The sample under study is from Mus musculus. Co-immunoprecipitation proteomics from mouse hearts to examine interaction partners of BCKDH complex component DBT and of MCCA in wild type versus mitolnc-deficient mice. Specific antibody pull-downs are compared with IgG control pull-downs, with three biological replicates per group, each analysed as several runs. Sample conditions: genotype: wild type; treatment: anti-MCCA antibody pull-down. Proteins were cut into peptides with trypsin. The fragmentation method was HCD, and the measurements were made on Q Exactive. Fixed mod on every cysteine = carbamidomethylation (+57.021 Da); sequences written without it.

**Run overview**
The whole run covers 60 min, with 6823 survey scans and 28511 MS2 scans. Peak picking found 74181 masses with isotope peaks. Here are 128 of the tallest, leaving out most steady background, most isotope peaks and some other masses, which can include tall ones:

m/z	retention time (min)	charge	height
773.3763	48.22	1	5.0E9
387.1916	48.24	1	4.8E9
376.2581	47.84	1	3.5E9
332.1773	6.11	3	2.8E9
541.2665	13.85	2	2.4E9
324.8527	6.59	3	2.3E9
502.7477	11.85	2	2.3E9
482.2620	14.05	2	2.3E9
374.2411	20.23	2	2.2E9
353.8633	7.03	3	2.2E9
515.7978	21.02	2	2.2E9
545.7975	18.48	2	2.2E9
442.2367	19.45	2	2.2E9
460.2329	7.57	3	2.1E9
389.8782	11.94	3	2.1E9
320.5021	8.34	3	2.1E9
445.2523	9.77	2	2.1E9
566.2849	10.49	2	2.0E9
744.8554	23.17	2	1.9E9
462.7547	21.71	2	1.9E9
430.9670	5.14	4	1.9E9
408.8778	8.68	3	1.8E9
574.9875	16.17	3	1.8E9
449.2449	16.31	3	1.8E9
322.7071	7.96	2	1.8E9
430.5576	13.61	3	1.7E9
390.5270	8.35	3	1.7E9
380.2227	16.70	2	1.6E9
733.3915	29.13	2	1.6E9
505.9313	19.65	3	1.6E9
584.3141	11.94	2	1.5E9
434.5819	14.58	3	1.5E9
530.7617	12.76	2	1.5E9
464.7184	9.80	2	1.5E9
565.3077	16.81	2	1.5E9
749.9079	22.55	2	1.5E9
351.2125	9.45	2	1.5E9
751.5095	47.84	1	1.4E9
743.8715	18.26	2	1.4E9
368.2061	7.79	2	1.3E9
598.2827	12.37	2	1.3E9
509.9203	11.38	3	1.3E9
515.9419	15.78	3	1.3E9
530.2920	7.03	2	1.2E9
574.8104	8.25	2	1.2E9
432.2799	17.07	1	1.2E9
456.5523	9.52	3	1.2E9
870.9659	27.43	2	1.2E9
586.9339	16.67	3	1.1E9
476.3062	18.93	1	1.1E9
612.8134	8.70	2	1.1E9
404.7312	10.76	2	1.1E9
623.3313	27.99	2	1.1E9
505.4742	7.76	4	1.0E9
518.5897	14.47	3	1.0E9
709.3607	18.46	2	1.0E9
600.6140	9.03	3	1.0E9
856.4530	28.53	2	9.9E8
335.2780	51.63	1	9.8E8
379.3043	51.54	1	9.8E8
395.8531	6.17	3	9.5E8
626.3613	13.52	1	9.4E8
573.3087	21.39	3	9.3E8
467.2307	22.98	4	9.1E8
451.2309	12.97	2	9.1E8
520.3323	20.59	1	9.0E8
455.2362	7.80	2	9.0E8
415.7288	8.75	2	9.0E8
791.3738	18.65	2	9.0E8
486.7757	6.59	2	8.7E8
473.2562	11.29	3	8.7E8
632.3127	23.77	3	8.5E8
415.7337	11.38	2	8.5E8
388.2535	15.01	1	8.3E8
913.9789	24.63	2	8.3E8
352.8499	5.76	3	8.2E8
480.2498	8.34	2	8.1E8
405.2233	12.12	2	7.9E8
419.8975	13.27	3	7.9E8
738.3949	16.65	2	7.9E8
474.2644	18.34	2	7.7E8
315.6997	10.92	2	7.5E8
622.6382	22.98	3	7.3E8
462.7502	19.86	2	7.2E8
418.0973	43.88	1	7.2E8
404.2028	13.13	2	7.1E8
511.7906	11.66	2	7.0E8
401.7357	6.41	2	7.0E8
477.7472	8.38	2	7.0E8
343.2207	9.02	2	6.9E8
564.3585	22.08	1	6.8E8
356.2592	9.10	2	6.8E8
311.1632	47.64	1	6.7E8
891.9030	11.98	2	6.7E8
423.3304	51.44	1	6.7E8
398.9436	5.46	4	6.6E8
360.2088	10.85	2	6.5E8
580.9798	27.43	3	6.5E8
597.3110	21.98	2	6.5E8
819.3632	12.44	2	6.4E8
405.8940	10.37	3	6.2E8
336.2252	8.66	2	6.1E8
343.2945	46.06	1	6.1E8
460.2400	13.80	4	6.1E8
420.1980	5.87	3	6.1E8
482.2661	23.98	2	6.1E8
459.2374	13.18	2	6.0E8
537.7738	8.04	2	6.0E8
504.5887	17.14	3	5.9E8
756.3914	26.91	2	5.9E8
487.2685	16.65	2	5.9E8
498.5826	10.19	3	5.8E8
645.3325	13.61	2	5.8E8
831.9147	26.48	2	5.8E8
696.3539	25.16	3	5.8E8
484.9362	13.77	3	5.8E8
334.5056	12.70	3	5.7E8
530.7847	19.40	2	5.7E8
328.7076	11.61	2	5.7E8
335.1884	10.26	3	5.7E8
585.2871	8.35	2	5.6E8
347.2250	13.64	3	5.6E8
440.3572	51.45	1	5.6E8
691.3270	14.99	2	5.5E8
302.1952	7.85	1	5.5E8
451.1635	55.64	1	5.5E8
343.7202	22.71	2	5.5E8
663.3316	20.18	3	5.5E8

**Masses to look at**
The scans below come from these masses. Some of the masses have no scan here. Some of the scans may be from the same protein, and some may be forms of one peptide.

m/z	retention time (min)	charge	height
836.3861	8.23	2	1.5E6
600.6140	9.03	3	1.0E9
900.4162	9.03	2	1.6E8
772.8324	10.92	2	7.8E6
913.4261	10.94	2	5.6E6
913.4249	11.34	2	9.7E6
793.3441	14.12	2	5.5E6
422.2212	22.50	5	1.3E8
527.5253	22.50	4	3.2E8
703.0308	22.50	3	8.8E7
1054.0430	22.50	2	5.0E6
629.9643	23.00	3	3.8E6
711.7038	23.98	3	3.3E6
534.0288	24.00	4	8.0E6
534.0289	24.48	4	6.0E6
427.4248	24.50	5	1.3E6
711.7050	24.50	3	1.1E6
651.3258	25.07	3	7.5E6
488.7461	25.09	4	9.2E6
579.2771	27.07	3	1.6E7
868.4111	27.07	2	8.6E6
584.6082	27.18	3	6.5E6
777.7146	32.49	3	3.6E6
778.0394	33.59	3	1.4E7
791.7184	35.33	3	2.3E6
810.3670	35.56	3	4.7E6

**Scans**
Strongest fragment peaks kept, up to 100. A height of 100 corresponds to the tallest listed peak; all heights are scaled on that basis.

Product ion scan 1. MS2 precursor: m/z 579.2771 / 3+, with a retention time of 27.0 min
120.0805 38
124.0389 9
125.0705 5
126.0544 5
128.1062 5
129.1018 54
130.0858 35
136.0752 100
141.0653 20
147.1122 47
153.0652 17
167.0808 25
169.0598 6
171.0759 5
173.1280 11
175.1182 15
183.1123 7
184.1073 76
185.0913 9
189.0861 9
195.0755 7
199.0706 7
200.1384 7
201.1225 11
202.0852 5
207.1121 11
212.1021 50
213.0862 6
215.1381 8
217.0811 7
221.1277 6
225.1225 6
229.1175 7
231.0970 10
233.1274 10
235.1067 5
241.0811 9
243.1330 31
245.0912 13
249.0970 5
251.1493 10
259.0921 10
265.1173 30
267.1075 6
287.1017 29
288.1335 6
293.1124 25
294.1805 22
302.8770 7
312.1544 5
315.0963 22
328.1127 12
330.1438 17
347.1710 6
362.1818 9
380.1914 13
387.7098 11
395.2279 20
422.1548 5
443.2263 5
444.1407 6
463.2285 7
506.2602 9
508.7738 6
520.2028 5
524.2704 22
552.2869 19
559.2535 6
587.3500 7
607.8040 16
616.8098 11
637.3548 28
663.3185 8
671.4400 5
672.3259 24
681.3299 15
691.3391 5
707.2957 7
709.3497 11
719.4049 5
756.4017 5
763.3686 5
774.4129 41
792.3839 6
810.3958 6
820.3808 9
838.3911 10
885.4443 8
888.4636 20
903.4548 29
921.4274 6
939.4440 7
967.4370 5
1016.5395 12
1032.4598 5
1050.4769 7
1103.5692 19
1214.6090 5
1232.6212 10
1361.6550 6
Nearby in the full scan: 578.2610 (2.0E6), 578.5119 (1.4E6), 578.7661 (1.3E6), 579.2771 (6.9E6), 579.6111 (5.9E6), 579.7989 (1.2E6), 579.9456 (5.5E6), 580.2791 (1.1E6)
Peptide: [Delta:H(2)C(2)]-NAYEESLEHLETFK
Assignment confidence: probable
Assigned peaks: 136.0752 -> imm(Y) | 184.1073 -> a2 | 129.1018 -> y1-H2O | 212.1021 -> b2 | 147.1122 -> y1 | 774.4129 -> y6 | 120.0805 -> imm(F) | 130.0858 -> y1-NH3 | 243.1330 -> int LE | 265.1173 -> int YE-CO | 903.4548 -> y7 | 637.3548 -> y5 | 293.1124 -> int YE | 672.3259 -> y11-H2O^2 | 524.2704 -> y4 | 294.1805 -> y2 | 141.0653 -> b1 | 395.2279 -> y3 | 1103.5692 -> y9 | 552.2869 -> y9^2 | 607.8040 -> y10-H2O^2 | 681.3299 -> y11^2 | 380.1914 -> int LEH | 1016.5395 -> y8 | 387.7098 -> y6^2 | 201.1225 -> int SL | 173.1280 -> int SL-CO | 207.1121 -> int AY-CO | 616.8098 -> y10^2 | 231.0970 -> int ET | 1232.6212 -> y10 | 259.0921 -> int EE | 251.1493 -> int HL | 241.0811 -> int EE-H2O | 189.0861 -> int ES-CO | 506.2602 -> y4-H2O | 362.1818 -> int LEH-H2O | 215.1381 -> int LE-CO | 885.4443 -> y7-H2O | 195.0755 -> b2-NH3 | 183.1123 -> int SL-H2O | 199.0706 -> int ES-H2O | 217.0811 -> int ES | 508.7738 -> y8^2 | 267.1075 -> int EH | 1361.6550 -> y11 | 225.1225 -> int LE-H2O | 347.1710 -> a3 | 213.0862 -> int ET-H2O | 443.2263 -> y7-H2O^2 | 235.1067 -> int AY | 249.0970 -> int EH-H2O | 756.4017 -> y6-H2O | 1214.6090 -> y10-H2O | 422.1548 -> int YEE

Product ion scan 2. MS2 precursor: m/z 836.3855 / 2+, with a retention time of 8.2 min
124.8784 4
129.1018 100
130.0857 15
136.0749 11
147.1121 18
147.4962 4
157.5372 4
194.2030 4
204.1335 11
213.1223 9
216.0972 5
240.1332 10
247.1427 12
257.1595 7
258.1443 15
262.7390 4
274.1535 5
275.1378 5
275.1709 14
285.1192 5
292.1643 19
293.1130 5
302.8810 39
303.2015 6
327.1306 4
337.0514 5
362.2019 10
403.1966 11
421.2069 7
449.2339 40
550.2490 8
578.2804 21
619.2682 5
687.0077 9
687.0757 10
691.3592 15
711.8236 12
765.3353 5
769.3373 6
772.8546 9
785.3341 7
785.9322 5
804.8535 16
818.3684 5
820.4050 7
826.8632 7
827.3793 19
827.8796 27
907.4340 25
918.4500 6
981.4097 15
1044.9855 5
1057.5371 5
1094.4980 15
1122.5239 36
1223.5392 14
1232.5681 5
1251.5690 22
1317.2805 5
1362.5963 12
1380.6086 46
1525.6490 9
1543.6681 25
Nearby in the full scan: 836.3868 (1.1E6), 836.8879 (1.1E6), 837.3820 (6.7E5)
Peptide: KYEESQSELESSQK
Assignment confidence: confident
Assigned peaks: 129.1018 -> y1-H2O | 1380.6086 -> y12 | 449.2339 -> y4 | 1122.5239 -> y10 | 827.8796 -> parent-NH3^2 | 1543.6681 -> y13 | 907.4340 -> y8 | 1251.5690 -> y11 | 578.2804 -> y5 | 827.3793 -> parent-H2O^2 | 292.1643 -> b2 | 147.1121 -> y1 | 130.0857 -> y1-NH3 | 981.4097 -> b8 | 258.1443 -> y2-NH3 | 691.3592 -> y6 | 1094.4980 -> b9 | 275.1709 -> y2 | 1223.5392 -> b10 | 1362.5963 -> y12-H2O | 403.1966 -> b3-H2O | 136.0749 -> imm(Y) | 362.2019 -> y3 | 1525.6490 -> b13 | 550.2490 -> b4 | 257.1595 -> y2-H2O | 820.4050 -> y7 | 421.2069 -> b3 | 619.2682 -> b5-H2O | 765.3353 -> b6 | 275.1378 -> b2-NH3 | 293.1130 -> int YE | 274.1535 -> b2-H2O | 216.0972 -> int SQ

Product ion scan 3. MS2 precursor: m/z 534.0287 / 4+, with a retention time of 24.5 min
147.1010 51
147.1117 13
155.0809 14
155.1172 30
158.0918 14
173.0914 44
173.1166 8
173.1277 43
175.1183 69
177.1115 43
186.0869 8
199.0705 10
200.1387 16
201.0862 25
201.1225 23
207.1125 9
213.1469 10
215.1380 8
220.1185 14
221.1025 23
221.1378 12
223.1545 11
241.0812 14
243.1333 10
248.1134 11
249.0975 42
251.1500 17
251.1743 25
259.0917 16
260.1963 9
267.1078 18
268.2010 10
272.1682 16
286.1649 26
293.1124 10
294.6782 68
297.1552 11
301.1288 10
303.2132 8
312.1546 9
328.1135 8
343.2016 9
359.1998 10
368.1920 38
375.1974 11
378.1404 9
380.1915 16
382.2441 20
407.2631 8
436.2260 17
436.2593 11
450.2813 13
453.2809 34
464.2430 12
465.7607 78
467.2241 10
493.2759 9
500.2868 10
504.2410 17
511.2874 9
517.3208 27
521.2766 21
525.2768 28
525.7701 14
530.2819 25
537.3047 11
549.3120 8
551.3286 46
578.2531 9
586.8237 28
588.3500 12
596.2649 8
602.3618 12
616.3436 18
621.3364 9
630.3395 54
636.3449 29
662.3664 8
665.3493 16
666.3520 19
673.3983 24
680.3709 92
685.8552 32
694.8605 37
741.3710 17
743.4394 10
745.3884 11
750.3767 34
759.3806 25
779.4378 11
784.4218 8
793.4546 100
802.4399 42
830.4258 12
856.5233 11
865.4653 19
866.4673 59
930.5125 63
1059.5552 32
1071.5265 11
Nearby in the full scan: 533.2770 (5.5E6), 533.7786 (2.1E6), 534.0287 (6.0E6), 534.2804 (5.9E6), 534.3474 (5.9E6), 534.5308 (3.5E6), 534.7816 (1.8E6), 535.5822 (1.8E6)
Peptide: [Delta:H(2)C(2)]-LKNAYEESLEHLETFKR
Assignment confidence: probable
Assigned peaks: 793.4546 -> y6 | 680.3709 -> y5 | 465.7607 -> y7^2 | 175.1183 -> y1 | 930.5125 -> y7 | 630.3395 -> y10^2 | 551.3286 -> y4 | 173.1277 -> int SL-CO | 249.0975 -> int EH-H2O | 694.8605 -> y11^2 | 453.2809 -> b4 | 750.3767 -> y12-H2O^2 | 1059.5552 -> y8 | 685.8552 -> y11-H2O^2 | 586.8237 -> y9^2 | 759.3806 -> y12^2 | 530.2819 -> y8^2 | 251.1743 -> b2-NH3 | 201.1225 -> int SL | 521.2766 -> y8-H2O^2 | 382.2441 -> b3 | 616.3436 -> b5 | 267.1078 -> int EH | 251.1500 -> int HL | 380.1915 -> int LEH | 259.0917 -> int EE | 158.0918 -> y1-NH3 | 241.0812 -> int EE-H2O | 450.2813 -> y3 | 588.3500 -> a5 | 745.3884 -> b6 | 436.2593 -> b4-NH3 | 223.1545 -> int HL-CO | 268.2010 -> b2 | 467.2241 -> int SLEH | 293.1124 -> int YE | 243.1333 -> int LE | 621.3364 -> y10-H2O^2 | 493.2759 -> int LEHL | 215.1380 -> int LE-CO | 303.2132 -> y2 | 186.0869 -> int NA | 662.3664 -> y5-H2O

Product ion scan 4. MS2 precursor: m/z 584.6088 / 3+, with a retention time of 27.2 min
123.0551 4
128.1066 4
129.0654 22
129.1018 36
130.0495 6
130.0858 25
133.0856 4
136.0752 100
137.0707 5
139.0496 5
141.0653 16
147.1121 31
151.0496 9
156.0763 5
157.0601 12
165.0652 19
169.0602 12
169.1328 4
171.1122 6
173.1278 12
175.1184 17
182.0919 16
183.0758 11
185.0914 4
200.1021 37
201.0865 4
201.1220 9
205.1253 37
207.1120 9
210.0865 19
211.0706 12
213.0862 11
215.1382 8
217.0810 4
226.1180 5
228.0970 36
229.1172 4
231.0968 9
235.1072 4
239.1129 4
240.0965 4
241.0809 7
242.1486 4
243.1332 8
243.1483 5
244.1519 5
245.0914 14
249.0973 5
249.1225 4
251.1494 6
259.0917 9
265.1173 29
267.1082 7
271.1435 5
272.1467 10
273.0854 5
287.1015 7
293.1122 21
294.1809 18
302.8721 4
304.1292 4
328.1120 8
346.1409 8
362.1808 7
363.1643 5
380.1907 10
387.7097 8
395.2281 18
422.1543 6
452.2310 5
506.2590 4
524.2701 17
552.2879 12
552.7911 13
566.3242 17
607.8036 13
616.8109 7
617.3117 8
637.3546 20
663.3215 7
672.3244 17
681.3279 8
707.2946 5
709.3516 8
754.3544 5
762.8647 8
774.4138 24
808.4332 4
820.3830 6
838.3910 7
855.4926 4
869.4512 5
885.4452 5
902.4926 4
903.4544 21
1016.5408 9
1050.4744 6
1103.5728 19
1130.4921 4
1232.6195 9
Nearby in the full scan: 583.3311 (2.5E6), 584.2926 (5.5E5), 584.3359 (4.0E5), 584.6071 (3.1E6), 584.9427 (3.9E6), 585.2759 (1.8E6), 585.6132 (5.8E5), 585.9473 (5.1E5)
Against scan 1, the neutral mass is about 16.00 Da heavier. Shared peaks include that scan's y6^2, y7, y8, y9, y9^2, y10, y10^2 and y11^2. Shifted by that mass: scan 1's b1 to 157.0601, b2 to 228.0970.
Peptide: [Acetyl]-NAYEESLEHLETFK
Assignment confidence: likely
Assigned peaks: 136.0752 -> imm(Y) | 200.1021 -> a2 | 228.0970 -> b2 | 129.1018 -> y1-H2O | 147.1121 -> y1 | 265.1173 -> int YE-CO | 130.0858 -> y1-NH3 | 774.4138 -> y6 | 129.0654 -> a1 | 293.1122 -> int YE | 903.4544 -> y7 | 637.3546 -> y5 | 210.0865 -> b2-H2O | 1103.5728 -> y9 | 395.2281 -> y3 | 294.1809 -> y2 | 524.2701 -> y4 | 672.3244 -> y11-H2O^2 | 552.7911 -> y9^2 13C | 607.8036 -> y10-H2O^2 | 173.1278 -> int SL-CO | 211.0706 -> b2-NH3 | 552.2879 -> y9^2 | 157.0601 -> b1 | 213.0862 -> int ET-H2O | 380.1907 -> int LEH | 201.1220 -> int SL | 259.0917 -> int EE | 207.1120 -> int AY-CO | 1016.5408 -> y8 | 231.0968 -> int ET | 1232.6195 -> y10 | 617.3117 -> y10^2 13C | 243.1332 -> int LE | 387.7097 -> y6^2 | 215.1382 -> int LE-CO | 762.8647 -> y12^2 | 681.3279 -> y11^2 | 616.8109 -> y10^2 | 267.1082 -> int EH | 362.1808 -> int LEH-H2O | 241.0809 -> int EE-H2O | 251.1494 -> int HL | 422.1543 -> int YEE | 885.4452 -> y7-H2O | 754.3544 -> y12-NH3^2 | 363.1643 -> a3 | 452.2310 -> y7^2 | 249.0973 -> int EH-H2O | 249.1225 -> int TF | 506.2590 -> y4-H2O | 217.0810 -> int ES | 235.1072 -> int AY | 239.1129 -> int EH-CO

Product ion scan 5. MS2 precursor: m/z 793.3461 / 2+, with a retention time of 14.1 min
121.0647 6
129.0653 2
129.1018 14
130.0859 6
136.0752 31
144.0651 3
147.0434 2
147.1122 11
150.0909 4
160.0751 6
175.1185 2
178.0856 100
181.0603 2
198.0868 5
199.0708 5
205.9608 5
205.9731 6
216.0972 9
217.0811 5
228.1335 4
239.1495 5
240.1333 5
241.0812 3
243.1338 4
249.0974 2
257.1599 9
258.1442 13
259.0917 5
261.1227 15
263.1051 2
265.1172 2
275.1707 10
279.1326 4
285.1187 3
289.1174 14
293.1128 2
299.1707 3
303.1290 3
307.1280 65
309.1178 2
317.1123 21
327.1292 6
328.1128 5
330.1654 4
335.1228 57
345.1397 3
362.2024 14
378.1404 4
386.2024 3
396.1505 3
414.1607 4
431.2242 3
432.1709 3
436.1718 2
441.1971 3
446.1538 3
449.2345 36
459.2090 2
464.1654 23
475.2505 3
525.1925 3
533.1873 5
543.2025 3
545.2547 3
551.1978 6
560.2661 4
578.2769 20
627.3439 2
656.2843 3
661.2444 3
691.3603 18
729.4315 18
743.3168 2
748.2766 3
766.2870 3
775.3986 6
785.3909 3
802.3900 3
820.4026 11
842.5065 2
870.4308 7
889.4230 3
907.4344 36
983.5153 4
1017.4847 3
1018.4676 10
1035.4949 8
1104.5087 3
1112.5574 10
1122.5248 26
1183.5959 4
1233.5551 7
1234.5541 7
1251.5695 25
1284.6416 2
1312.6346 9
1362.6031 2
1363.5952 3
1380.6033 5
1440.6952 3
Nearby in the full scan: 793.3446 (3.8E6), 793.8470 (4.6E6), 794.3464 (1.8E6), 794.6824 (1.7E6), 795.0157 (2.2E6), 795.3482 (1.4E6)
Compared with scan 2, the neutral mass is about 86.08 Da lighter. Shared peaks include scan 2's y4, y5, y6, y7, y8, y10, y11 and y12. Moved by the same mass: that scan's b3 to 335.1228 (b2 here), b4 to 464.1654 (b3 here).
Peptide: [Acetyl]-YEESQSELESSQK
Assignment confidence: likely
Assigned peaks: 178.0856 -> a1 | 307.1280 -> a2 | 335.1228 -> b2 | 907.4344 -> y8 | 449.2345 -> y4 | 136.0752 -> imm(Y) | 1122.5248 -> y10 | 1251.5695 -> y11 | 464.1654 -> b3 | 317.1123 -> b2-H2O | 578.2769 -> y5 | 691.3603 -> y6 | 362.2024 -> y3 | 129.1018 -> y1-H2O | 258.1442 -> y2-NH3 | 820.4026 -> y7 | 147.1122 -> y1 | 275.1707 -> y2 | 1018.4676 -> y9-NH3 | 216.0972 -> int SQ | 257.1599 -> y2-H2O | 1035.4949 -> y9 | 1234.5541 -> y11-H2O 13C | 1233.5551 -> y11-H2O | 327.1292 -> int ESQ-H2O | 551.1978 -> b4 | 130.0859 -> y1-NH3 | 199.0708 -> int ES-H2O | 217.0811 -> int ES | 259.0917 -> int EE | 533.1873 -> b4-H2O | 1380.6033 -> y12 | 198.0868 -> int SQ-H2O | 560.2661 -> y5-H2O | 330.1654 -> int SEL | 243.1338 -> int EL | 446.1538 -> b3-H2O | 241.0812 -> int EE-H2O | 1104.5087 -> y10-H2O | 1363.5952 -> y12-H2O 13C | 285.1187 -> int SQS-H2O | 303.1290 -> int SQS | 432.1709 -> int ESQS | 661.2444 -> b5-H2O | 889.4230 -> y8-H2O | 1017.4847 -> y9-H2O | 345.1397 -> int ESQ | 766.2870 -> b6 | 431.2242 -> y4-H2O | 748.2766 -> b6-H2O | 802.3900 -> y7-H2O | 436.1718 -> a3 | 459.2090 -> int SELE | 1362.6031 -> y12-H2O

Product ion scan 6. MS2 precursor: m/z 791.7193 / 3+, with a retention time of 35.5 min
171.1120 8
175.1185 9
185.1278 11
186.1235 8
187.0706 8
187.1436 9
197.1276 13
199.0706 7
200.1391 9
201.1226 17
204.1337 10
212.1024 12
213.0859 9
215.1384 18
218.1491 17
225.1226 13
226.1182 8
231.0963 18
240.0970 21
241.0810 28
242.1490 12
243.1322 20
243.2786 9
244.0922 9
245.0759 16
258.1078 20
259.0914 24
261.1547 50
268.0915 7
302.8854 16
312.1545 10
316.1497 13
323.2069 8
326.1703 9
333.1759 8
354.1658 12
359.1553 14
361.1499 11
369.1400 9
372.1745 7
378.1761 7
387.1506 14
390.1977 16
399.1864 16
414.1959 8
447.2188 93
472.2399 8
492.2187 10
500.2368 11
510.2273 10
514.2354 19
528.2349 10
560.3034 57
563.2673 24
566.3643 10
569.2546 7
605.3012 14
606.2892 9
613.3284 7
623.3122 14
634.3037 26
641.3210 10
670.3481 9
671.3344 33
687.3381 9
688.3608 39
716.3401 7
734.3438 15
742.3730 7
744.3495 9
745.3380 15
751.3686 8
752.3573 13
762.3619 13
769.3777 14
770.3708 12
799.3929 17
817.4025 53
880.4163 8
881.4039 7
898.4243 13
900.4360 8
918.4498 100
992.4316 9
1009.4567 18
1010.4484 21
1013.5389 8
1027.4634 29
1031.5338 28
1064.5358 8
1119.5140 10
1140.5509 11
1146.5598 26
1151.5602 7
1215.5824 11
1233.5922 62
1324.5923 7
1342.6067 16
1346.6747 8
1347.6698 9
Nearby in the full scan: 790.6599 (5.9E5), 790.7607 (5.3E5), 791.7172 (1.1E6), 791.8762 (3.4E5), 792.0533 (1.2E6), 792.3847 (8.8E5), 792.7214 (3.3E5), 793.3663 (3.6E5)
Peptide: [Acetyl]-ENKNLQEEISDLTEQLGEGGK
Assignment confidence: likely
Runners-up: ENK[Acetyl]NLQEEISDLTEQLGEGGK (unlikely)
Assigned peaks under the best match: 918.4498 -> y9 | 447.2188 -> y5 | 1233.5922 -> y12 | 560.3034 -> y6 | 817.4025 -> y8 | 261.1547 -> y3 | 688.3608 -> y7 | 671.3344 -> y7-NH3 | 1027.4634 -> b8 | 1031.5338 -> y10 | 241.0810 -> int EE-H2O | 1146.5598 -> y11 | 259.0914 -> int EE | 1010.4484 -> b8-NH3 | 243.1322 -> int EI | 258.1078 -> a2 | 514.2354 -> b8^2 | 215.1384 -> int LT | 1009.4567 -> b8-H2O | 231.0963 -> int TE | 201.1226 -> int IS | 799.3929 -> y8-H2O | 1342.6067 -> b11 | 390.1977 -> y4 | 769.3777 -> b6 | 359.1553 -> int TEQ | 387.1506 -> int QEE | 623.3122 -> b5-H2O | 316.1497 -> int ISD | 225.1226 -> int EI-H2O | 898.4243 -> b7 | 752.3573 -> b6-NH3 | 197.1276 -> int LT-H2O | 242.1490 -> int LQ | 354.1658 -> int EEI-H2O | 500.2368 -> int LQEE | 1140.5509 -> b9 | 1215.5824 -> y12-H2O | 528.2349 -> b4 | 641.3210 -> b5 | 204.1337 -> y2 | 510.2273 -> b4-H2O | 1347.6698 -> y13 13C | 670.3481 -> y7-H2O | 369.1400 -> int QEE-H2O | 213.0859 -> int TE-H2O | 244.0922 -> int GEG | 187.1436 -> int LT-CO | 171.1120 -> int LG | 880.4163 -> b7-H2O | 186.1235 -> y2-H2O | 472.2399 -> int LTEQ | 751.3686 -> b6-H2O | 414.1959 -> b3 | 900.4360 -> y9-H2O | 187.0706 -> int GE | 1346.6747 -> y13 | 268.0915 -> b2-H2O | 1324.5923 -> b11-H2O | 881.4039 -> b7-NH3 | 613.3284 -> a5 | 372.1745 -> int EEI

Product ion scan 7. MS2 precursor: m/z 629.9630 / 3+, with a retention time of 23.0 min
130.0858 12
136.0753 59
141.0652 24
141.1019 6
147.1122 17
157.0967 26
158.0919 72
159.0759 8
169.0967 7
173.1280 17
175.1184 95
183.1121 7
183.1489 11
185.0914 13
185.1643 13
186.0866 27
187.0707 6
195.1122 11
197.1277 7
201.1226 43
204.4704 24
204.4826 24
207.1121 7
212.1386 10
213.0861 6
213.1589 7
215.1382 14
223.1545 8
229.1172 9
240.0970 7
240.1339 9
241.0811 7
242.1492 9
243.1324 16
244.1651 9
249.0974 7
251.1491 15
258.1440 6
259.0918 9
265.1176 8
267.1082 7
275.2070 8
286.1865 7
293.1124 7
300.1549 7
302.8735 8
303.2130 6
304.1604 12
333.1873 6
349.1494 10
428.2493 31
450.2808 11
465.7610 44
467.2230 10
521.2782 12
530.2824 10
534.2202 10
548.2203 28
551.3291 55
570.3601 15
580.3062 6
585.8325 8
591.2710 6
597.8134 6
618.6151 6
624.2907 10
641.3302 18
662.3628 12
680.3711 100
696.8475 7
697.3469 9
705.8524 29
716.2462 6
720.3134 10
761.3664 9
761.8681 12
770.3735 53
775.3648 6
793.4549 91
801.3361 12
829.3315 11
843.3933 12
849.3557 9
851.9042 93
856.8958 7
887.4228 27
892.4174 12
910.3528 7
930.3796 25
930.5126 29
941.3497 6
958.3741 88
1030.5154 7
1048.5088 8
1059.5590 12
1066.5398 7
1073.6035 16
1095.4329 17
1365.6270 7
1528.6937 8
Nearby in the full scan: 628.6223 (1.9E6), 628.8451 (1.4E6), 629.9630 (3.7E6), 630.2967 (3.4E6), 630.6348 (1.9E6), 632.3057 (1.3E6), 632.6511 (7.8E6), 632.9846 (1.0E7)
Relative to scan 3, the neutral mass is about 245.22 Da lighter. Recurring here: scan 3's y3, y4, y5, y6, y7, y7^2, y8 and y8^2.
Peptide: NAYEESLEHLETFKR with a sodium ion in place of a proton (+21.982 Da) (unlocalised)
Assignment confidence: probable
Assigned peaks: 680.3711 -> y5 | 175.1184 -> y1 | 851.9042 -> y13^2 | 793.4549 -> y6 | 958.3741 -> b8 | 158.0919 -> a2 | 136.0753 -> imm(Y) | 551.3291 -> y4 | 770.3735 -> y12^2 | 465.7610 -> y7^2 | 201.1226 -> int SL | 930.5126 -> y7 | 705.8524 -> y11^2 | 548.2203 -> b9^2 | 186.0866 -> b2 | 887.4228 -> y14^2 | 930.3796 -> a8 | 1095.4329 -> b9 | 173.1280 -> int SL-CO | 243.1324 -> int LE | 251.1491 -> int HL | 215.1382 -> int LE-CO | 521.2782 -> y8-H2O^2 | 801.3361 -> a7 | 761.8681 -> y12-H2O^2 13C | 1059.5590 -> y8 | 662.3628 -> y5-H2O | 843.3933 -> y13-NH3^2 | 829.3315 -> b7 | 450.2808 -> y3 | 467.2230 -> int SLEH | 530.2824 -> y8^2 | 624.2907 -> parent-NH3^3 | 349.1494 -> b3 | 761.3664 -> y12-H2O^2 | 697.3469 -> y11-H2O^2 13C | 223.1545 -> int HL-CO | 265.1176 -> int YE-CO | 267.1082 -> int EH | 696.8475 -> y11-H2O^2 | 293.1124 -> int YE | 249.0974 -> int EH-H2O | 286.1865 -> y2-NH3 | 183.1121 -> int SL-H2O | 941.3497 -> b8-NH3 | 716.2462 -> b6 | 303.2130 -> y2

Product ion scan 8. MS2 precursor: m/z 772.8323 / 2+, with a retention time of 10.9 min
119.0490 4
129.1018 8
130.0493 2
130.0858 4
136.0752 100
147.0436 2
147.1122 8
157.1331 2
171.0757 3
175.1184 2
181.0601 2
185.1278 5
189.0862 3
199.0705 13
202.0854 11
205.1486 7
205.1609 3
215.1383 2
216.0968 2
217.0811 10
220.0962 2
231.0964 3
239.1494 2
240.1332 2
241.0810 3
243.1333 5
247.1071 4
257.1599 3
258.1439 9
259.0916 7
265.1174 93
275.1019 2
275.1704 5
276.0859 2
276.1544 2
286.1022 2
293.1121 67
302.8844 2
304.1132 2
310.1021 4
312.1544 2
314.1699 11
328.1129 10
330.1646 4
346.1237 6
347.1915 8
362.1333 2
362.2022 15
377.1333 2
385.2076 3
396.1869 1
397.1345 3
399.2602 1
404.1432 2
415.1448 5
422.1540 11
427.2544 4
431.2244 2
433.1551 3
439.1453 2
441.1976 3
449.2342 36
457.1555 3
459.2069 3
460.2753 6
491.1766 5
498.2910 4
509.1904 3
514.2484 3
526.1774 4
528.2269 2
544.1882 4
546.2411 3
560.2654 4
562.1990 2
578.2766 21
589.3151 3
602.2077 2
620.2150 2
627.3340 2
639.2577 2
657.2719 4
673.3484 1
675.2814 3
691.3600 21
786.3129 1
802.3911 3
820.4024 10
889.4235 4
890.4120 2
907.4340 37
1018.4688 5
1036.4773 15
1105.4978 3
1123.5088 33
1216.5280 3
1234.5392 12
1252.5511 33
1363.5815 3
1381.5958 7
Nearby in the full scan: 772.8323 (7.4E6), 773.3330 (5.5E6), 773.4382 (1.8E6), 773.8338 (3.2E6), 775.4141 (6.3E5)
Against scan 2, this peptide measures about 127.11 Da lighter. The peaks in common include scan 2's y1, y2, y3, y4, y5, y6, y7 and y8.
Peptide: YEESQ[Deamidated]SELESSQK
Assignment confidence: confident
Assigned peaks: 136.0752 -> imm(Y) | 265.1174 -> a2 | 293.1121 -> b2 | 907.4340 -> y8 | 449.2342 -> y4 | 1123.5088 -> y10 | 1252.5511 -> y11 | 691.3600 -> y6 | 578.2766 -> y5 | 1036.4773 -> y9 | 362.2022 -> y3 | 199.0705 -> int ES-H2O | 1234.5392 -> y11-H2O | 422.1540 -> b3 | 820.4024 -> y7 | 217.0811 -> int ES | 328.1129 -> int EES-H2O | 258.1439 -> y2-NH3 | 147.1122 -> y1 | 129.1018 -> y1-H2O | 259.0916 -> int EE | 1381.5958 -> y12 | 346.1237 -> int EES | 243.1333 -> int EL | 491.1766 -> b4-H2O | 1018.4688 -> y9-H2O | 275.1704 -> y2 | 130.0858 -> y1-NH3 | 330.1646 -> int SEL | 560.2654 -> y5-H2O | 889.4235 -> y8-H2O | 241.0810 -> int EE-H2O | 257.1599 -> y2-H2O | 1363.5815 -> y12-H2O | 231.0964 -> int EE-CO | 1105.4978 -> y10-H2O | 189.0862 -> int ES-CO | 459.2069 -> int Q[Deamidated]SEL | 802.3911 -> y7-H2O | 433.1551 -> int ESQ[Deamidated]S | 509.1904 -> b4 | 216.0968 -> int SQ | 620.2150 -> b5-H2O | 431.2244 -> y4-H2O | 404.1432 -> b3-H2O | 286.1022 -> int SQ[Deamidated]S-H2O | 304.1132 -> int SQ[Deamidated]S | 275.1019 -> b2-H2O | 215.1383 -> int EL-CO | 312.1544 -> int SEL-H2O | 890.4120 -> y8-NH3 | 673.3484 -> y6-H2O

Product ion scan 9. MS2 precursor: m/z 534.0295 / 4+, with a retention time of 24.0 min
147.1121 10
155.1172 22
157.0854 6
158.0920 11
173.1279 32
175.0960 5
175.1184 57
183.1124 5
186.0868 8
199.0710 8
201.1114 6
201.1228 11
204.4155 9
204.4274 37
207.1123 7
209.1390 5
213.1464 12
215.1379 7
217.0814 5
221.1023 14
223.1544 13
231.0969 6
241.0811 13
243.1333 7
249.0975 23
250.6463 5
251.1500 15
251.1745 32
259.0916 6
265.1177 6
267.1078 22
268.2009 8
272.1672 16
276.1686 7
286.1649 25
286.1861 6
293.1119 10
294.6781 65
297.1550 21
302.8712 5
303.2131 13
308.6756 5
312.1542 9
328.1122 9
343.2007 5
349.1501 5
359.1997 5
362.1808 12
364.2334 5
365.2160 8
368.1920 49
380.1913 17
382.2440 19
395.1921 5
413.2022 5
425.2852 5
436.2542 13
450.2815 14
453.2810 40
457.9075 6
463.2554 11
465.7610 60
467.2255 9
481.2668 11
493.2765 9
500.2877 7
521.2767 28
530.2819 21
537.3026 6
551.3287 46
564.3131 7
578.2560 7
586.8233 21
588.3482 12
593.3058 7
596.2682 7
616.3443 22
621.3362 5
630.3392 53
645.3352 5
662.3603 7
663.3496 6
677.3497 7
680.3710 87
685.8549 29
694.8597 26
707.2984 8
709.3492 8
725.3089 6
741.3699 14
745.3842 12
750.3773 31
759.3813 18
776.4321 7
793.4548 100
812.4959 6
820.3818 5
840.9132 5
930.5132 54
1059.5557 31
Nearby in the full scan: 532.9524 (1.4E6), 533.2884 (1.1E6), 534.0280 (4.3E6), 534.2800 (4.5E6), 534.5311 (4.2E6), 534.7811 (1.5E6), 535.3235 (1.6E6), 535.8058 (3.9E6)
The same precursor as scan 3. Recurring here: that scan's y7, y7^2, y8, y8^2, y9^2, y10^2, y11^2 and y12^2.
Peptide: [Delta:H(2)C(2)]-LKNAYEESLEHLETFKR
Assignment confidence: probable
Assigned peaks: 793.4548 -> y6 | 680.3710 -> y5 | 465.7610 -> y7^2 | 175.1184 -> y1 | 930.5132 -> y7 | 630.3392 -> y10^2 | 551.3287 -> y4 | 453.2810 -> b4 | 251.1745 -> b2-NH3 | 173.1279 -> int SL-CO | 1059.5557 -> y8 | 750.3773 -> y12-H2O^2 | 685.8549 -> y11-H2O^2 | 521.2767 -> y8-H2O^2 | 694.8597 -> y11^2 | 249.0975 -> int EH-H2O | 616.3443 -> b5 | 267.1078 -> int EH | 586.8233 -> y9^2 | 530.2819 -> y8^2 | 382.2440 -> b3 | 759.3813 -> y12^2 | 380.1913 -> int LEH | 251.1500 -> int HL | 450.2815 -> y3 | 436.2542 -> b4-NH3 | 223.1544 -> int HL-CO | 241.0811 -> int EE-H2O | 303.2131 -> y2 | 745.3842 -> b6 | 362.1808 -> int LEH-H2O | 588.3482 -> a5 | 201.1228 -> int SL | 158.0920 -> y1-NH3 | 293.1119 -> int YE | 467.2255 -> int SLEH | 493.2765 -> int LEHL | 199.0710 -> int ES-H2O | 268.2009 -> b2 | 365.2160 -> b3-NH3 | 186.0868 -> int NA | 215.1379 -> int LE-CO | 243.1333 -> int LE | 776.4321 -> y6-NH3 | 662.3603 -> y5-H2O | 276.1686 -> y4^2 | 663.3496 -> y5-NH3 | 231.0969 -> int ET | 286.1861 -> y2-NH3 | 265.1177 -> int YE-CO | 259.0916 -> int EE | 364.2334 -> b3-H2O | 217.0814 -> int ES | 349.1501 -> int NAY | 425.2852 -> a4 | 183.1124 -> b3-NH3^2 | 308.6756 -> b5^2 | 840.9132 -> y13^2 | 621.3362 -> y10-H2O^2

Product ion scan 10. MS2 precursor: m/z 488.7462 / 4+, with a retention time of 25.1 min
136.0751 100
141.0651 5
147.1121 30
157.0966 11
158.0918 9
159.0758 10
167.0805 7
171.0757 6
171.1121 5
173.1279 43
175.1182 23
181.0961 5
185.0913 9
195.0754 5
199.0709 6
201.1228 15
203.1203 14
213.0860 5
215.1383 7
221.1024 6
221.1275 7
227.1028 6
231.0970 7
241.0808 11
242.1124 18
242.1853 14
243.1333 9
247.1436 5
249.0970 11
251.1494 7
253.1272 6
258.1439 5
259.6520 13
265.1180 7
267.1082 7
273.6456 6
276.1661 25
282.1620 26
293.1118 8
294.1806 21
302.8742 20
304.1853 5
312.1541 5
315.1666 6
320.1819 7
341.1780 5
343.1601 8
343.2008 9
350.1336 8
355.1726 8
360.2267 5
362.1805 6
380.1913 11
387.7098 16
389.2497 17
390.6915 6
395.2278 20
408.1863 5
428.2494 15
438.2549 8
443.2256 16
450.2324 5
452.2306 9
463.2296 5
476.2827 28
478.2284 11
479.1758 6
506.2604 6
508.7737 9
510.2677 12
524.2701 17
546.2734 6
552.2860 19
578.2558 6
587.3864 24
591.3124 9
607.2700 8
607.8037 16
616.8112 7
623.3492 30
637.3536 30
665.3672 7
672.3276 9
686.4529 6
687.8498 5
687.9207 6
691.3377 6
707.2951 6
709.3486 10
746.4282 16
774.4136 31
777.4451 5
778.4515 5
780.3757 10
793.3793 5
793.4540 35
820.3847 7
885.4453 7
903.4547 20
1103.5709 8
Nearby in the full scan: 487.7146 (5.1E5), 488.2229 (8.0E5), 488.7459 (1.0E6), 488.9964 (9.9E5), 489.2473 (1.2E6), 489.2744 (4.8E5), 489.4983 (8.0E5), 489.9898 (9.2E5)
Relative to scan 1, the neutral mass is about 216.15 Da heavier. Recurring here: that scan's y5, y6, y6^2, y7, y8^2, y9, y9^2 and y10^2. Moved by the same mass: that scan's b2 to 428.2494 (b4 here).
Peptide: LKN[Deamidated]AYEESLEHLETFK
Assignment confidence: probable
Assigned peaks: 136.0751 -> imm(Y) | 774.4136 -> y6 | 637.3536 -> y5 | 147.1121 -> y1 | 294.1806 -> y2 | 395.2278 -> y3 | 903.4547 -> y7 | 552.2860 -> y9^2 | 524.2701 -> y4 | 387.7098 -> y6^2 | 607.8037 -> y10-H2O^2 | 443.2256 -> y7-H2O^2 | 428.2494 -> b4 | 242.1853 -> b2 | 478.2284 -> int KN[Deamidated]AY | 380.1913 -> int LEH | 452.2306 -> y7^2 | 591.3124 -> b5 | 508.7737 -> y8^2 | 672.3276 -> y11-H2O^2 | 1103.5709 -> y9 | 350.1336 -> int N[Deamidated]AY | 885.4453 -> y7-H2O | 616.8112 -> y10^2 | 315.1666 -> int KN[Deamidated]A | 506.2604 -> y4-H2O | 362.1805 -> int LEH-H2O | 479.1758 -> int N[Deamidated]AYE

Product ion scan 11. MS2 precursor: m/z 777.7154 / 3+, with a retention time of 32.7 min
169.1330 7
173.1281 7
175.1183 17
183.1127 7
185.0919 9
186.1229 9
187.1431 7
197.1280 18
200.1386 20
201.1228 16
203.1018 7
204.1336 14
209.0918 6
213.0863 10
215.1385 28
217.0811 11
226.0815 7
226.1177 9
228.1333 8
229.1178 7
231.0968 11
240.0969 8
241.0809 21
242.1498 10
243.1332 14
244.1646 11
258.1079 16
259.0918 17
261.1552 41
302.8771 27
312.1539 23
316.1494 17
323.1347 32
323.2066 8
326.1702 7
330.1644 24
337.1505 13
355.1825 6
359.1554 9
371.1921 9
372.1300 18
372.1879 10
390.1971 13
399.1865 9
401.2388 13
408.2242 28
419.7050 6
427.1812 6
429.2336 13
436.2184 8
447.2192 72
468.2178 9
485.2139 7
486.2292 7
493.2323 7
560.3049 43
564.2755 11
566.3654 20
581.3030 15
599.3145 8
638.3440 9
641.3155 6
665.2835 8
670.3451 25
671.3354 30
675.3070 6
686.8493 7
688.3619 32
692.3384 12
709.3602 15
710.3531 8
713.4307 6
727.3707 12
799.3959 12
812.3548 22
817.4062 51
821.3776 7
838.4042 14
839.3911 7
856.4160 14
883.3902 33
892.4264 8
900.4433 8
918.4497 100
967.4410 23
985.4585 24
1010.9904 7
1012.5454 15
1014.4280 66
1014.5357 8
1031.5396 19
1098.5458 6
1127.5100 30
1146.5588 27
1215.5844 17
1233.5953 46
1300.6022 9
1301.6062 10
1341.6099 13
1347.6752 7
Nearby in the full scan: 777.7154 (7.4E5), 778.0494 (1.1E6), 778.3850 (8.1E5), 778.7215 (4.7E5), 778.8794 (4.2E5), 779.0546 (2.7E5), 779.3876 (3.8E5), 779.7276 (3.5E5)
Peptide: ENKNLQEEISDLTEQLGEGGK
Assignment confidence: confident
Assigned peaks: 918.4497 -> y9 | 447.2192 -> y5 | 817.4062 -> y8 | 1233.5953 -> y12 | 560.3049 -> y6 | 261.1552 -> y3 | 688.3619 -> y7 | 671.3354 -> y7-NH3 | 215.1385 -> int LT | 1146.5588 -> y11 | 670.3451 -> y7-H2O | 985.4585 -> b8 | 330.1644 -> int EIS | 967.4410 -> b8-H2O | 312.1539 -> int EIS-H2O | 241.0809 -> int EE-H2O | 200.1386 -> int NL-CO | 1031.5396 -> y10 | 197.1280 -> int LT-H2O | 316.1494 -> int ISD | 1215.5844 -> y12-H2O | 259.0918 -> int EE | 201.1228 -> int IS | 258.1079 -> int QE | 709.3602 -> b6-H2O | 581.3030 -> b5-H2O | 838.4042 -> b7-H2O | 856.4160 -> b7 | 204.1336 -> y2 | 243.1332 -> int EI | 390.1971 -> y4 | 429.2336 -> int ISDL | 799.3959 -> y8-H2O | 727.3707 -> b6 | 231.0968 -> int TE | 1301.6062 -> b11 13C | 372.1879 -> b3 | 213.0863 -> int TE-H2O | 242.1498 -> int LQ | 186.1229 -> y2-H2O | 468.2178 -> b4-H2O | 359.1554 -> int TEQ | 1300.6022 -> b11 | 371.1921 -> int LQE | 228.1333 -> int NL | 900.4433 -> y9-H2O | 599.3145 -> b5 | 710.3531 -> b6-NH3 | 240.0969 -> int QE-H2O | 203.1018 -> int TE-CO | 173.1281 -> int IS-CO | 486.2292 -> b4 | 839.3911 -> b7-NH3 | 493.2323 -> b8^2 | 229.1178 -> int DL | 187.1431 -> int LT-CO | 183.1127 -> int IS-H2O | 226.0815 -> b2-H2O | 419.7050 -> b7-H2O^2 | 355.1825 -> b6-H2O^2 | 1098.5458 -> b9

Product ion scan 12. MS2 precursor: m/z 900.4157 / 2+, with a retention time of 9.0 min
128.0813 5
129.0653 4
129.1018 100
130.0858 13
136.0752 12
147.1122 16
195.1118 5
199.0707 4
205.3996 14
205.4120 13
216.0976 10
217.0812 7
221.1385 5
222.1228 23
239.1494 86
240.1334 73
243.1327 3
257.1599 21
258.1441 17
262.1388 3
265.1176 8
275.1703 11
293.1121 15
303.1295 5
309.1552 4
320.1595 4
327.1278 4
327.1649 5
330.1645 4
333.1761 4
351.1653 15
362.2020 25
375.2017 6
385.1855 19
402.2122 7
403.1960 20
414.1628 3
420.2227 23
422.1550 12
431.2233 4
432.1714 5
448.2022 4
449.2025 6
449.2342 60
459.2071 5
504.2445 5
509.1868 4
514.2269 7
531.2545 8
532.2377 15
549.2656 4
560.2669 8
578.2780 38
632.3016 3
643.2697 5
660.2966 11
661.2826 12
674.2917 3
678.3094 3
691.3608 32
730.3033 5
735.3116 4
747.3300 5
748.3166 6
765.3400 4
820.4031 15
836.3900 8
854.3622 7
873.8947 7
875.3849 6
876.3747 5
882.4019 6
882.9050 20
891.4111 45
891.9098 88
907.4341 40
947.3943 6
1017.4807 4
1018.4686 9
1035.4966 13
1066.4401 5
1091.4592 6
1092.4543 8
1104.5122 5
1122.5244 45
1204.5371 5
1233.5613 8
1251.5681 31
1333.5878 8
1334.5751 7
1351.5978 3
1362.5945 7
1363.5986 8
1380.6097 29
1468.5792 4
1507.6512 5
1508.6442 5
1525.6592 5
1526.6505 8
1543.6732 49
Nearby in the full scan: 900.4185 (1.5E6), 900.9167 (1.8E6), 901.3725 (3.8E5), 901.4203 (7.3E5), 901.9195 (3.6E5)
Against scan 2, this peptide measures about 128.06 Da heavier. Shared peaks include scan 2's y5, y6, y7, y8, y10, y11, y12 and y13. Shifted by that mass: that scan's b2 to 420.2227 (b3 here), b3 to 549.2656 (b4 here), b4 to 678.3094 (b5 here), b10 to 1351.5978 (b11 here).
Peptide: QKYEESQSELESSQK
Assignment confidence: confident
Assigned peaks: 129.1018 -> y1-H2O | 891.9098 -> parent-NH3^2 | 239.1494 -> b2-H2O | 240.1334 -> b2-NH3 | 449.2342 -> y4 | 1543.6732 -> y13 | 1122.5244 -> y10 | 891.4111 -> parent-H2O^2 | 907.4341 -> y8 | 578.2780 -> y5 | 691.3608 -> y6 | 1251.5681 -> y11 | 1380.6097 -> y12 | 362.2020 -> y3 | 420.2227 -> b3 | 257.1599 -> b2 | 403.1960 -> b3-NH3 | 258.1441 -> y2-NH3 | 147.1122 -> y1 | 293.1121 -> int YE | 532.2377 -> b4-NH3 | 820.4031 -> y7 | 1035.4966 -> y9 | 130.0858 -> y1-NH3 | 661.2826 -> b5-NH3 | 136.0752 -> imm(Y) | 422.1550 -> int YEE | 660.2966 -> b5-H2O | 275.1703 -> y2 | 216.0976 -> int SQ | 1018.4686 -> y9-NH3 | 265.1176 -> int YE-CO | 1233.5613 -> y11-H2O | 836.3900 -> y14^2 | 1363.5986 -> y12-H2O 13C | 531.2545 -> b4-H2O | 1333.5878 -> b11-H2O | 560.2669 -> y5-H2O | 1092.4543 -> b9-NH3 | 1526.6505 -> y13-NH3 | 1334.5751 -> b11-NH3 | 1362.5945 -> y12-H2O | 402.2122 -> b3-H2O | 217.0812 -> int ES | 875.3849 -> b7-H2O | 748.3166 -> b6-NH3 | 1091.4592 -> b9-H2O | 1204.5371 -> b10-H2O | 432.1714 -> int ESQS | 747.3300 -> b6-H2O | 1525.6592 -> b13 | 303.1295 -> int SQS | 1508.6442 -> b13-NH3 | 459.2071 -> int SELE | 876.3747 -> b7-NH3 | 1104.5122 -> y10-H2O | 1507.6512 -> b13-H2O | 330.1645 -> int SEL | 431.2233 -> y4-H2O | 765.3400 -> b6 | 549.2656 -> b4 | 1017.4807 -> y9-H2O | 509.1868 -> int YEES | 199.0707 -> int ES-H2O | 243.1327 -> int EL | 678.3094 -> b5 | 1351.5978 -> b11

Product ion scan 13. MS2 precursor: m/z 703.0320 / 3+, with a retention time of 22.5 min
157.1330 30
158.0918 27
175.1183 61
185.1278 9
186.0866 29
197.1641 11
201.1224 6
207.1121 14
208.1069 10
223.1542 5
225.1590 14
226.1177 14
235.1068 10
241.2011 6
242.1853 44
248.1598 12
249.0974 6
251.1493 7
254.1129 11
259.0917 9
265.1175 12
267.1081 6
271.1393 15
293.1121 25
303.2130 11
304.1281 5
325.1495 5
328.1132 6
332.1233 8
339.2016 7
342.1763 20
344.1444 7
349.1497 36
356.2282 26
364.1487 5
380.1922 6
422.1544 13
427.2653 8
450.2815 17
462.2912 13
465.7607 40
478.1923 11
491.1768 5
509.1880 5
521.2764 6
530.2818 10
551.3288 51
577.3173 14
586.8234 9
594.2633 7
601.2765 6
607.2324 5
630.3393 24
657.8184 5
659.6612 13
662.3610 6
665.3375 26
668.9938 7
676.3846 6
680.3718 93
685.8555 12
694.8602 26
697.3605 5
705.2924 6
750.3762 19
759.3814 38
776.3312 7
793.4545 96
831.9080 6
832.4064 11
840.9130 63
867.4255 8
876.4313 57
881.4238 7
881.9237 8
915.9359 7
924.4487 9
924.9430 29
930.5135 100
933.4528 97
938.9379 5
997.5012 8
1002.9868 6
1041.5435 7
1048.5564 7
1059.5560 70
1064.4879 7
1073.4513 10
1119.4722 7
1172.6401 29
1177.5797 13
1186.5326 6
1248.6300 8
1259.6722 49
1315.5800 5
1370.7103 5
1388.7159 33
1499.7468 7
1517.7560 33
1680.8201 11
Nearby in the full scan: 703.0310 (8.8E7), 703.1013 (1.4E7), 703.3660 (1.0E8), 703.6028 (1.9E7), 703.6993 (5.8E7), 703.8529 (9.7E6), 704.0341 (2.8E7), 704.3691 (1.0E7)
Against scan 3, this peptide measures about 26.01 Da lighter. The peaks in common include that scan's y7, y7^2, y8, y8^2, y9^2, y10^2, y11^2 and y12^2. Shifted by that mass: scan 3's b2 to 242.1853, b3 to 356.2282, b4 to 427.2653.
Peptide: LKNAYEESLEHLETFKR
Assignment confidence: confident
Assigned peaks: 930.5135 -> y7 | 933.4528 -> y15^2 | 793.4545 -> y6 | 680.3718 -> y5 | 1059.5560 -> y8 | 840.9130 -> y13^2 | 175.1183 -> y1 | 876.4313 -> y14^2 | 551.3288 -> y4 | 1259.6722 -> y10 | 242.1853 -> b2 | 465.7607 -> y7^2 | 759.3814 -> y12^2 | 349.1497 -> int NAY | 1388.7159 -> y11 | 1517.7560 -> y12 | 1172.6401 -> y9 | 186.0866 -> int NA | 924.9430 -> y15-NH3^2 | 158.0918 -> y1-NH3 | 694.8602 -> y11^2 | 356.2282 -> b3 | 665.3375 -> y16^3 | 293.1121 -> int YE | 630.3393 -> y10^2 | 750.3762 -> y12-H2O^2 | 450.2815 -> y3 | 207.1121 -> int AY-CO | 225.1590 -> b2-NH3 | 422.1544 -> int YEE | 1177.5797 -> b10 | 265.1175 -> int YE-CO | 685.8555 -> y11-H2O^2 | 478.1923 -> int NAYE | 832.4064 -> y13-NH3^2 | 303.2130 -> y2 | 1680.8201 -> y13 | 530.2818 -> y8^2 | 235.1068 -> int AY | 924.4487 -> y15-H2O^2 | 259.0917 -> int EE | 586.8234 -> y9^2 | 427.2653 -> b4 | 867.4255 -> y14-H2O^2 | 997.5012 -> y16^2 | 1499.7468 -> y12-H2O | 251.1493 -> int HL | 339.2016 -> b3-NH3 | 1041.5435 -> y8-H2O | 831.9080 -> y13-H2O^2 | 662.3610 -> y5-H2O | 380.1922 -> int LEH | 267.1081 -> int EH | 521.2764 -> y8-H2O^2 | 201.1224 -> int SL | 249.0974 -> int EH-H2O | 1370.7103 -> y11-H2O | 657.8184 -> b11^2 | 364.1487 -> int AYE | 223.1542 -> int HL-CO | 697.3605 -> parent-NH3^3 | 509.1880 -> int YEES

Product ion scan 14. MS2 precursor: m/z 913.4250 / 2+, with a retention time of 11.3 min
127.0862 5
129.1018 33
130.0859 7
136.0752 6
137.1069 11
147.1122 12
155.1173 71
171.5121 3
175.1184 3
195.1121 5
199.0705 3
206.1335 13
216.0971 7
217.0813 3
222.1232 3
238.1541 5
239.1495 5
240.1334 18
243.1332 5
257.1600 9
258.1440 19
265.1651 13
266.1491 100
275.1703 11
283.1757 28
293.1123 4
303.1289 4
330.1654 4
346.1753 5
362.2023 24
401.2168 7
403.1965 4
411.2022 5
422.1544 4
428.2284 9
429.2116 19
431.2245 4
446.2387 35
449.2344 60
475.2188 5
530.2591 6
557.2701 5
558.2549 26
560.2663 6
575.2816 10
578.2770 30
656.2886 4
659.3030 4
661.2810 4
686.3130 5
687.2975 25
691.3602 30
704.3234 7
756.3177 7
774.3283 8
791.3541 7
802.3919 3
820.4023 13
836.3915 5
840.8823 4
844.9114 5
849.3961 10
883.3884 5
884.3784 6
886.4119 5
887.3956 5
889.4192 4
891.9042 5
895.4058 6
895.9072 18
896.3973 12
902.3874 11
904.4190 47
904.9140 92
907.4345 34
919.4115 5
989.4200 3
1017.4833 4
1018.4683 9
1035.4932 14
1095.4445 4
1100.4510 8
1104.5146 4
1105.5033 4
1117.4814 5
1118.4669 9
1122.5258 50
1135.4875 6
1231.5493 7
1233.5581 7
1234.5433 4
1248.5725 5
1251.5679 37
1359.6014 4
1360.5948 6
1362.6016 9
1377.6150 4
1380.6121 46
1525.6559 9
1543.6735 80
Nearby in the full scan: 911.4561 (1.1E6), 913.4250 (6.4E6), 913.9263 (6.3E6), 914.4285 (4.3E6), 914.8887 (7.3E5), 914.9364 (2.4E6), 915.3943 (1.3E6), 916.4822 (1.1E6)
Peptide: unidentified

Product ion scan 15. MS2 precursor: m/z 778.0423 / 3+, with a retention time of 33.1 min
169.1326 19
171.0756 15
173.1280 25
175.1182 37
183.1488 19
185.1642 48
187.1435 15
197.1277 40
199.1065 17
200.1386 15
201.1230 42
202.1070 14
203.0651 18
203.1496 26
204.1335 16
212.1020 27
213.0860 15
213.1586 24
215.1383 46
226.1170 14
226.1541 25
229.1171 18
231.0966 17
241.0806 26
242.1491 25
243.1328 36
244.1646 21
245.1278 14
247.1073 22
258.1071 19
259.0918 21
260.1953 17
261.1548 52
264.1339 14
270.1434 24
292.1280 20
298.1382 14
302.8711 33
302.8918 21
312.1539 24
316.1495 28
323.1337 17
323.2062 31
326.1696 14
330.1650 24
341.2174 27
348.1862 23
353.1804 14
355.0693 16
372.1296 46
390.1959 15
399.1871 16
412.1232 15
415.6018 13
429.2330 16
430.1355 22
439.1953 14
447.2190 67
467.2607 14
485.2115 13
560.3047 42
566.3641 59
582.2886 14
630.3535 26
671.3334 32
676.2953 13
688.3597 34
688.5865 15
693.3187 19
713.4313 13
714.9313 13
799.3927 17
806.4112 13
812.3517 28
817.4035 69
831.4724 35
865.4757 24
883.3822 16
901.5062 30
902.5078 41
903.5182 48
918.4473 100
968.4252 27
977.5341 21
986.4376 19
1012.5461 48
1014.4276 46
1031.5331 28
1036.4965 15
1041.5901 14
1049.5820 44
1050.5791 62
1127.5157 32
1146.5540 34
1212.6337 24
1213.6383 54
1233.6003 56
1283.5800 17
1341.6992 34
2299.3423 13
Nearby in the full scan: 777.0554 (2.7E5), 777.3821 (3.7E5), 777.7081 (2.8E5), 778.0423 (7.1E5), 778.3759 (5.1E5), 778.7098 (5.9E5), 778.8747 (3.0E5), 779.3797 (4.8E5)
Peptide: EN[Deamidated]KNLQEEISDLTEQLGEGGK
Assignment confidence: possible
Runners-up: ENKN[Deamidated]LQEEISDLTEQLGEGGK (unlikely); ENKNLQ[Deamidated]EEISDLTEQLGEGGK (unlikely)
Assigned peaks under the best match: 918.4473 -> y9 | 817.4035 -> y8 | 447.2190 -> y5 | 1233.6003 -> y12 | 261.1548 -> y3 | 560.3047 -> y6 | 1146.5540 -> y11 | 688.3597 -> y7 | 671.3334 -> y7-NH3 | 316.1495 -> int ISD | 1031.5331 -> y10 | 968.4252 -> b8-H2O | 330.1650 -> int EIS | 312.1539 -> int EIS-H2O | 986.4376 -> b8 | 1283.5800 -> b11-H2O | 799.3927 -> y8-H2O | 429.2330 -> int ISDL | 204.1335 -> y2 | 390.1959 -> y4 | 298.1382 -> int ISD-H2O | 582.2886 -> b5-H2O | 485.2115 -> b8-NH3^2

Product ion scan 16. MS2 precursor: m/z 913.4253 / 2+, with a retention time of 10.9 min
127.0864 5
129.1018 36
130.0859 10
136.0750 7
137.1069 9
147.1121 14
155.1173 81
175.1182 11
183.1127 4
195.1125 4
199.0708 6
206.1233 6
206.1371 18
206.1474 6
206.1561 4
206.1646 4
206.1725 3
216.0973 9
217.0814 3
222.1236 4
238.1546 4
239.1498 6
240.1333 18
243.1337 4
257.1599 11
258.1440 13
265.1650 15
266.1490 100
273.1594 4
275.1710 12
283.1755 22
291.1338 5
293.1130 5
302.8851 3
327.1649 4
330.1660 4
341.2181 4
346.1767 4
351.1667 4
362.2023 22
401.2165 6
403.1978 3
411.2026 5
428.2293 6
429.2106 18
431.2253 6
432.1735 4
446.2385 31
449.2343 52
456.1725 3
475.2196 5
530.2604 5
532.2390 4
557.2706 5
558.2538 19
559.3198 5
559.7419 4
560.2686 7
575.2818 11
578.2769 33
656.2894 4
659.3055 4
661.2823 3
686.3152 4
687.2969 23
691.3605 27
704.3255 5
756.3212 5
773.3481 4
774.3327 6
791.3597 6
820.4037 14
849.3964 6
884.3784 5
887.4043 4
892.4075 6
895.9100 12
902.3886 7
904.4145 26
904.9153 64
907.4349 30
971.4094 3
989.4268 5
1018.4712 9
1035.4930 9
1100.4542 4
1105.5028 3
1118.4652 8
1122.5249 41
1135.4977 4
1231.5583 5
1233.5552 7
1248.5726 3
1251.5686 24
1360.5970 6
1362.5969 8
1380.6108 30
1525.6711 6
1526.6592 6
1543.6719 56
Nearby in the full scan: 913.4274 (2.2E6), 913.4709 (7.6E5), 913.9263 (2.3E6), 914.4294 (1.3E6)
Peptide: no peptide assigned

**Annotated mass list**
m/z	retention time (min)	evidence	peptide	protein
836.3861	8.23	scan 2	KYEESQSELESSQK	Myh6 (or a close relative)
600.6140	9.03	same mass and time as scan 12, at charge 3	QKYEESQSELESSQK	Myh6 (or a close relative)
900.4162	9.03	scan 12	QKYEESQSELESSQK	Myh6 (or a close relative)
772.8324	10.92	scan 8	YEESQ[Deamidated]SELESSQK	Myh6 (or a close relative)
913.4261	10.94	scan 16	not assigned	-
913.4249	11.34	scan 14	not assigned	-
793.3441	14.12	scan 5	[Acetyl]-YEESQSELESSQK (uncertain)	Myh6 (or a close relative), if the peptide is right
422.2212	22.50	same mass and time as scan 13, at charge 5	LKNAYEESLEHLETFKR	Myh6 (or a close relative)
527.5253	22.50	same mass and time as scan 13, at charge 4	LKNAYEESLEHLETFKR	Myh6 (or a close relative)
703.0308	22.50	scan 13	LKNAYEESLEHLETFKR	Myh6 (or a close relative)
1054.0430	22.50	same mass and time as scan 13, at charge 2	LKNAYEESLEHLETFKR	Myh6 (or a close relative)
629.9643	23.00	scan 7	NAYEESLEHLETFKR + a sodium ion in place of a proton (+21.982 Da) (site open)	Myh6 (or a close relative)
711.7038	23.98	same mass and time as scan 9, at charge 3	[Delta:H(2)C(2)]-LKNAYEESLEHLETFKR	Myh6 (or a close relative)
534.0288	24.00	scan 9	[Delta:H(2)C(2)]-LKNAYEESLEHLETFKR	Myh6 (or a close relative)
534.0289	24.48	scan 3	[Delta:H(2)C(2)]-LKNAYEESLEHLETFKR	Myh6 (or a close relative)
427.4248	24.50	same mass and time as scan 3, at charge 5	[Delta:H(2)C(2)]-LKNAYEESLEHLETFKR	Myh6 (or a close relative)
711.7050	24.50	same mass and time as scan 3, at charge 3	[Delta:H(2)C(2)]-LKNAYEESLEHLETFKR	Myh6 (or a close relative)
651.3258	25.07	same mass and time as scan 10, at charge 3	LKN[Deamidated]AYEESLEHLETFK	Myh6 (or a close relative)
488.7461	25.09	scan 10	LKN[Deamidated]AYEESLEHLETFK	Myh6 (or a close relative)
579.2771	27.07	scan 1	[Delta:H(2)C(2)]-NAYEESLEHLETFK	Myh6 (or a close relative)
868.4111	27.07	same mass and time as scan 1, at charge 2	[Delta:H(2)C(2)]-NAYEESLEHLETFK	Myh6 (or a close relative)
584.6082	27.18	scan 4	[Acetyl]-NAYEESLEHLETFK (uncertain)	Myh6 (or a close relative), if the peptide is right
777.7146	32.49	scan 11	ENKNLQEEISDLTEQLGEGGK	Myh6
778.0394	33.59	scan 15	EN[Deamidated]KNLQEEISDLTEQLGEGGK (site uncertain)	Myh6
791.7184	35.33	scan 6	[Acetyl]-ENKNLQEEISDLTEQLGEGGK (site uncertain)	Myh6
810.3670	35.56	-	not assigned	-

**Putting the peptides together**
- Scans 1, 2, 3, 6, 7, 8, 9, 10, 11, 12, 13 and 15: 8 peptides of Myosin-6 (Myh6, Q02566). These scans cover residues 1460-1474 and 1486-1523 of its 1938 residues. 7 of the peptides could also come from a close relative. Scans 4 and 5 may belong here too.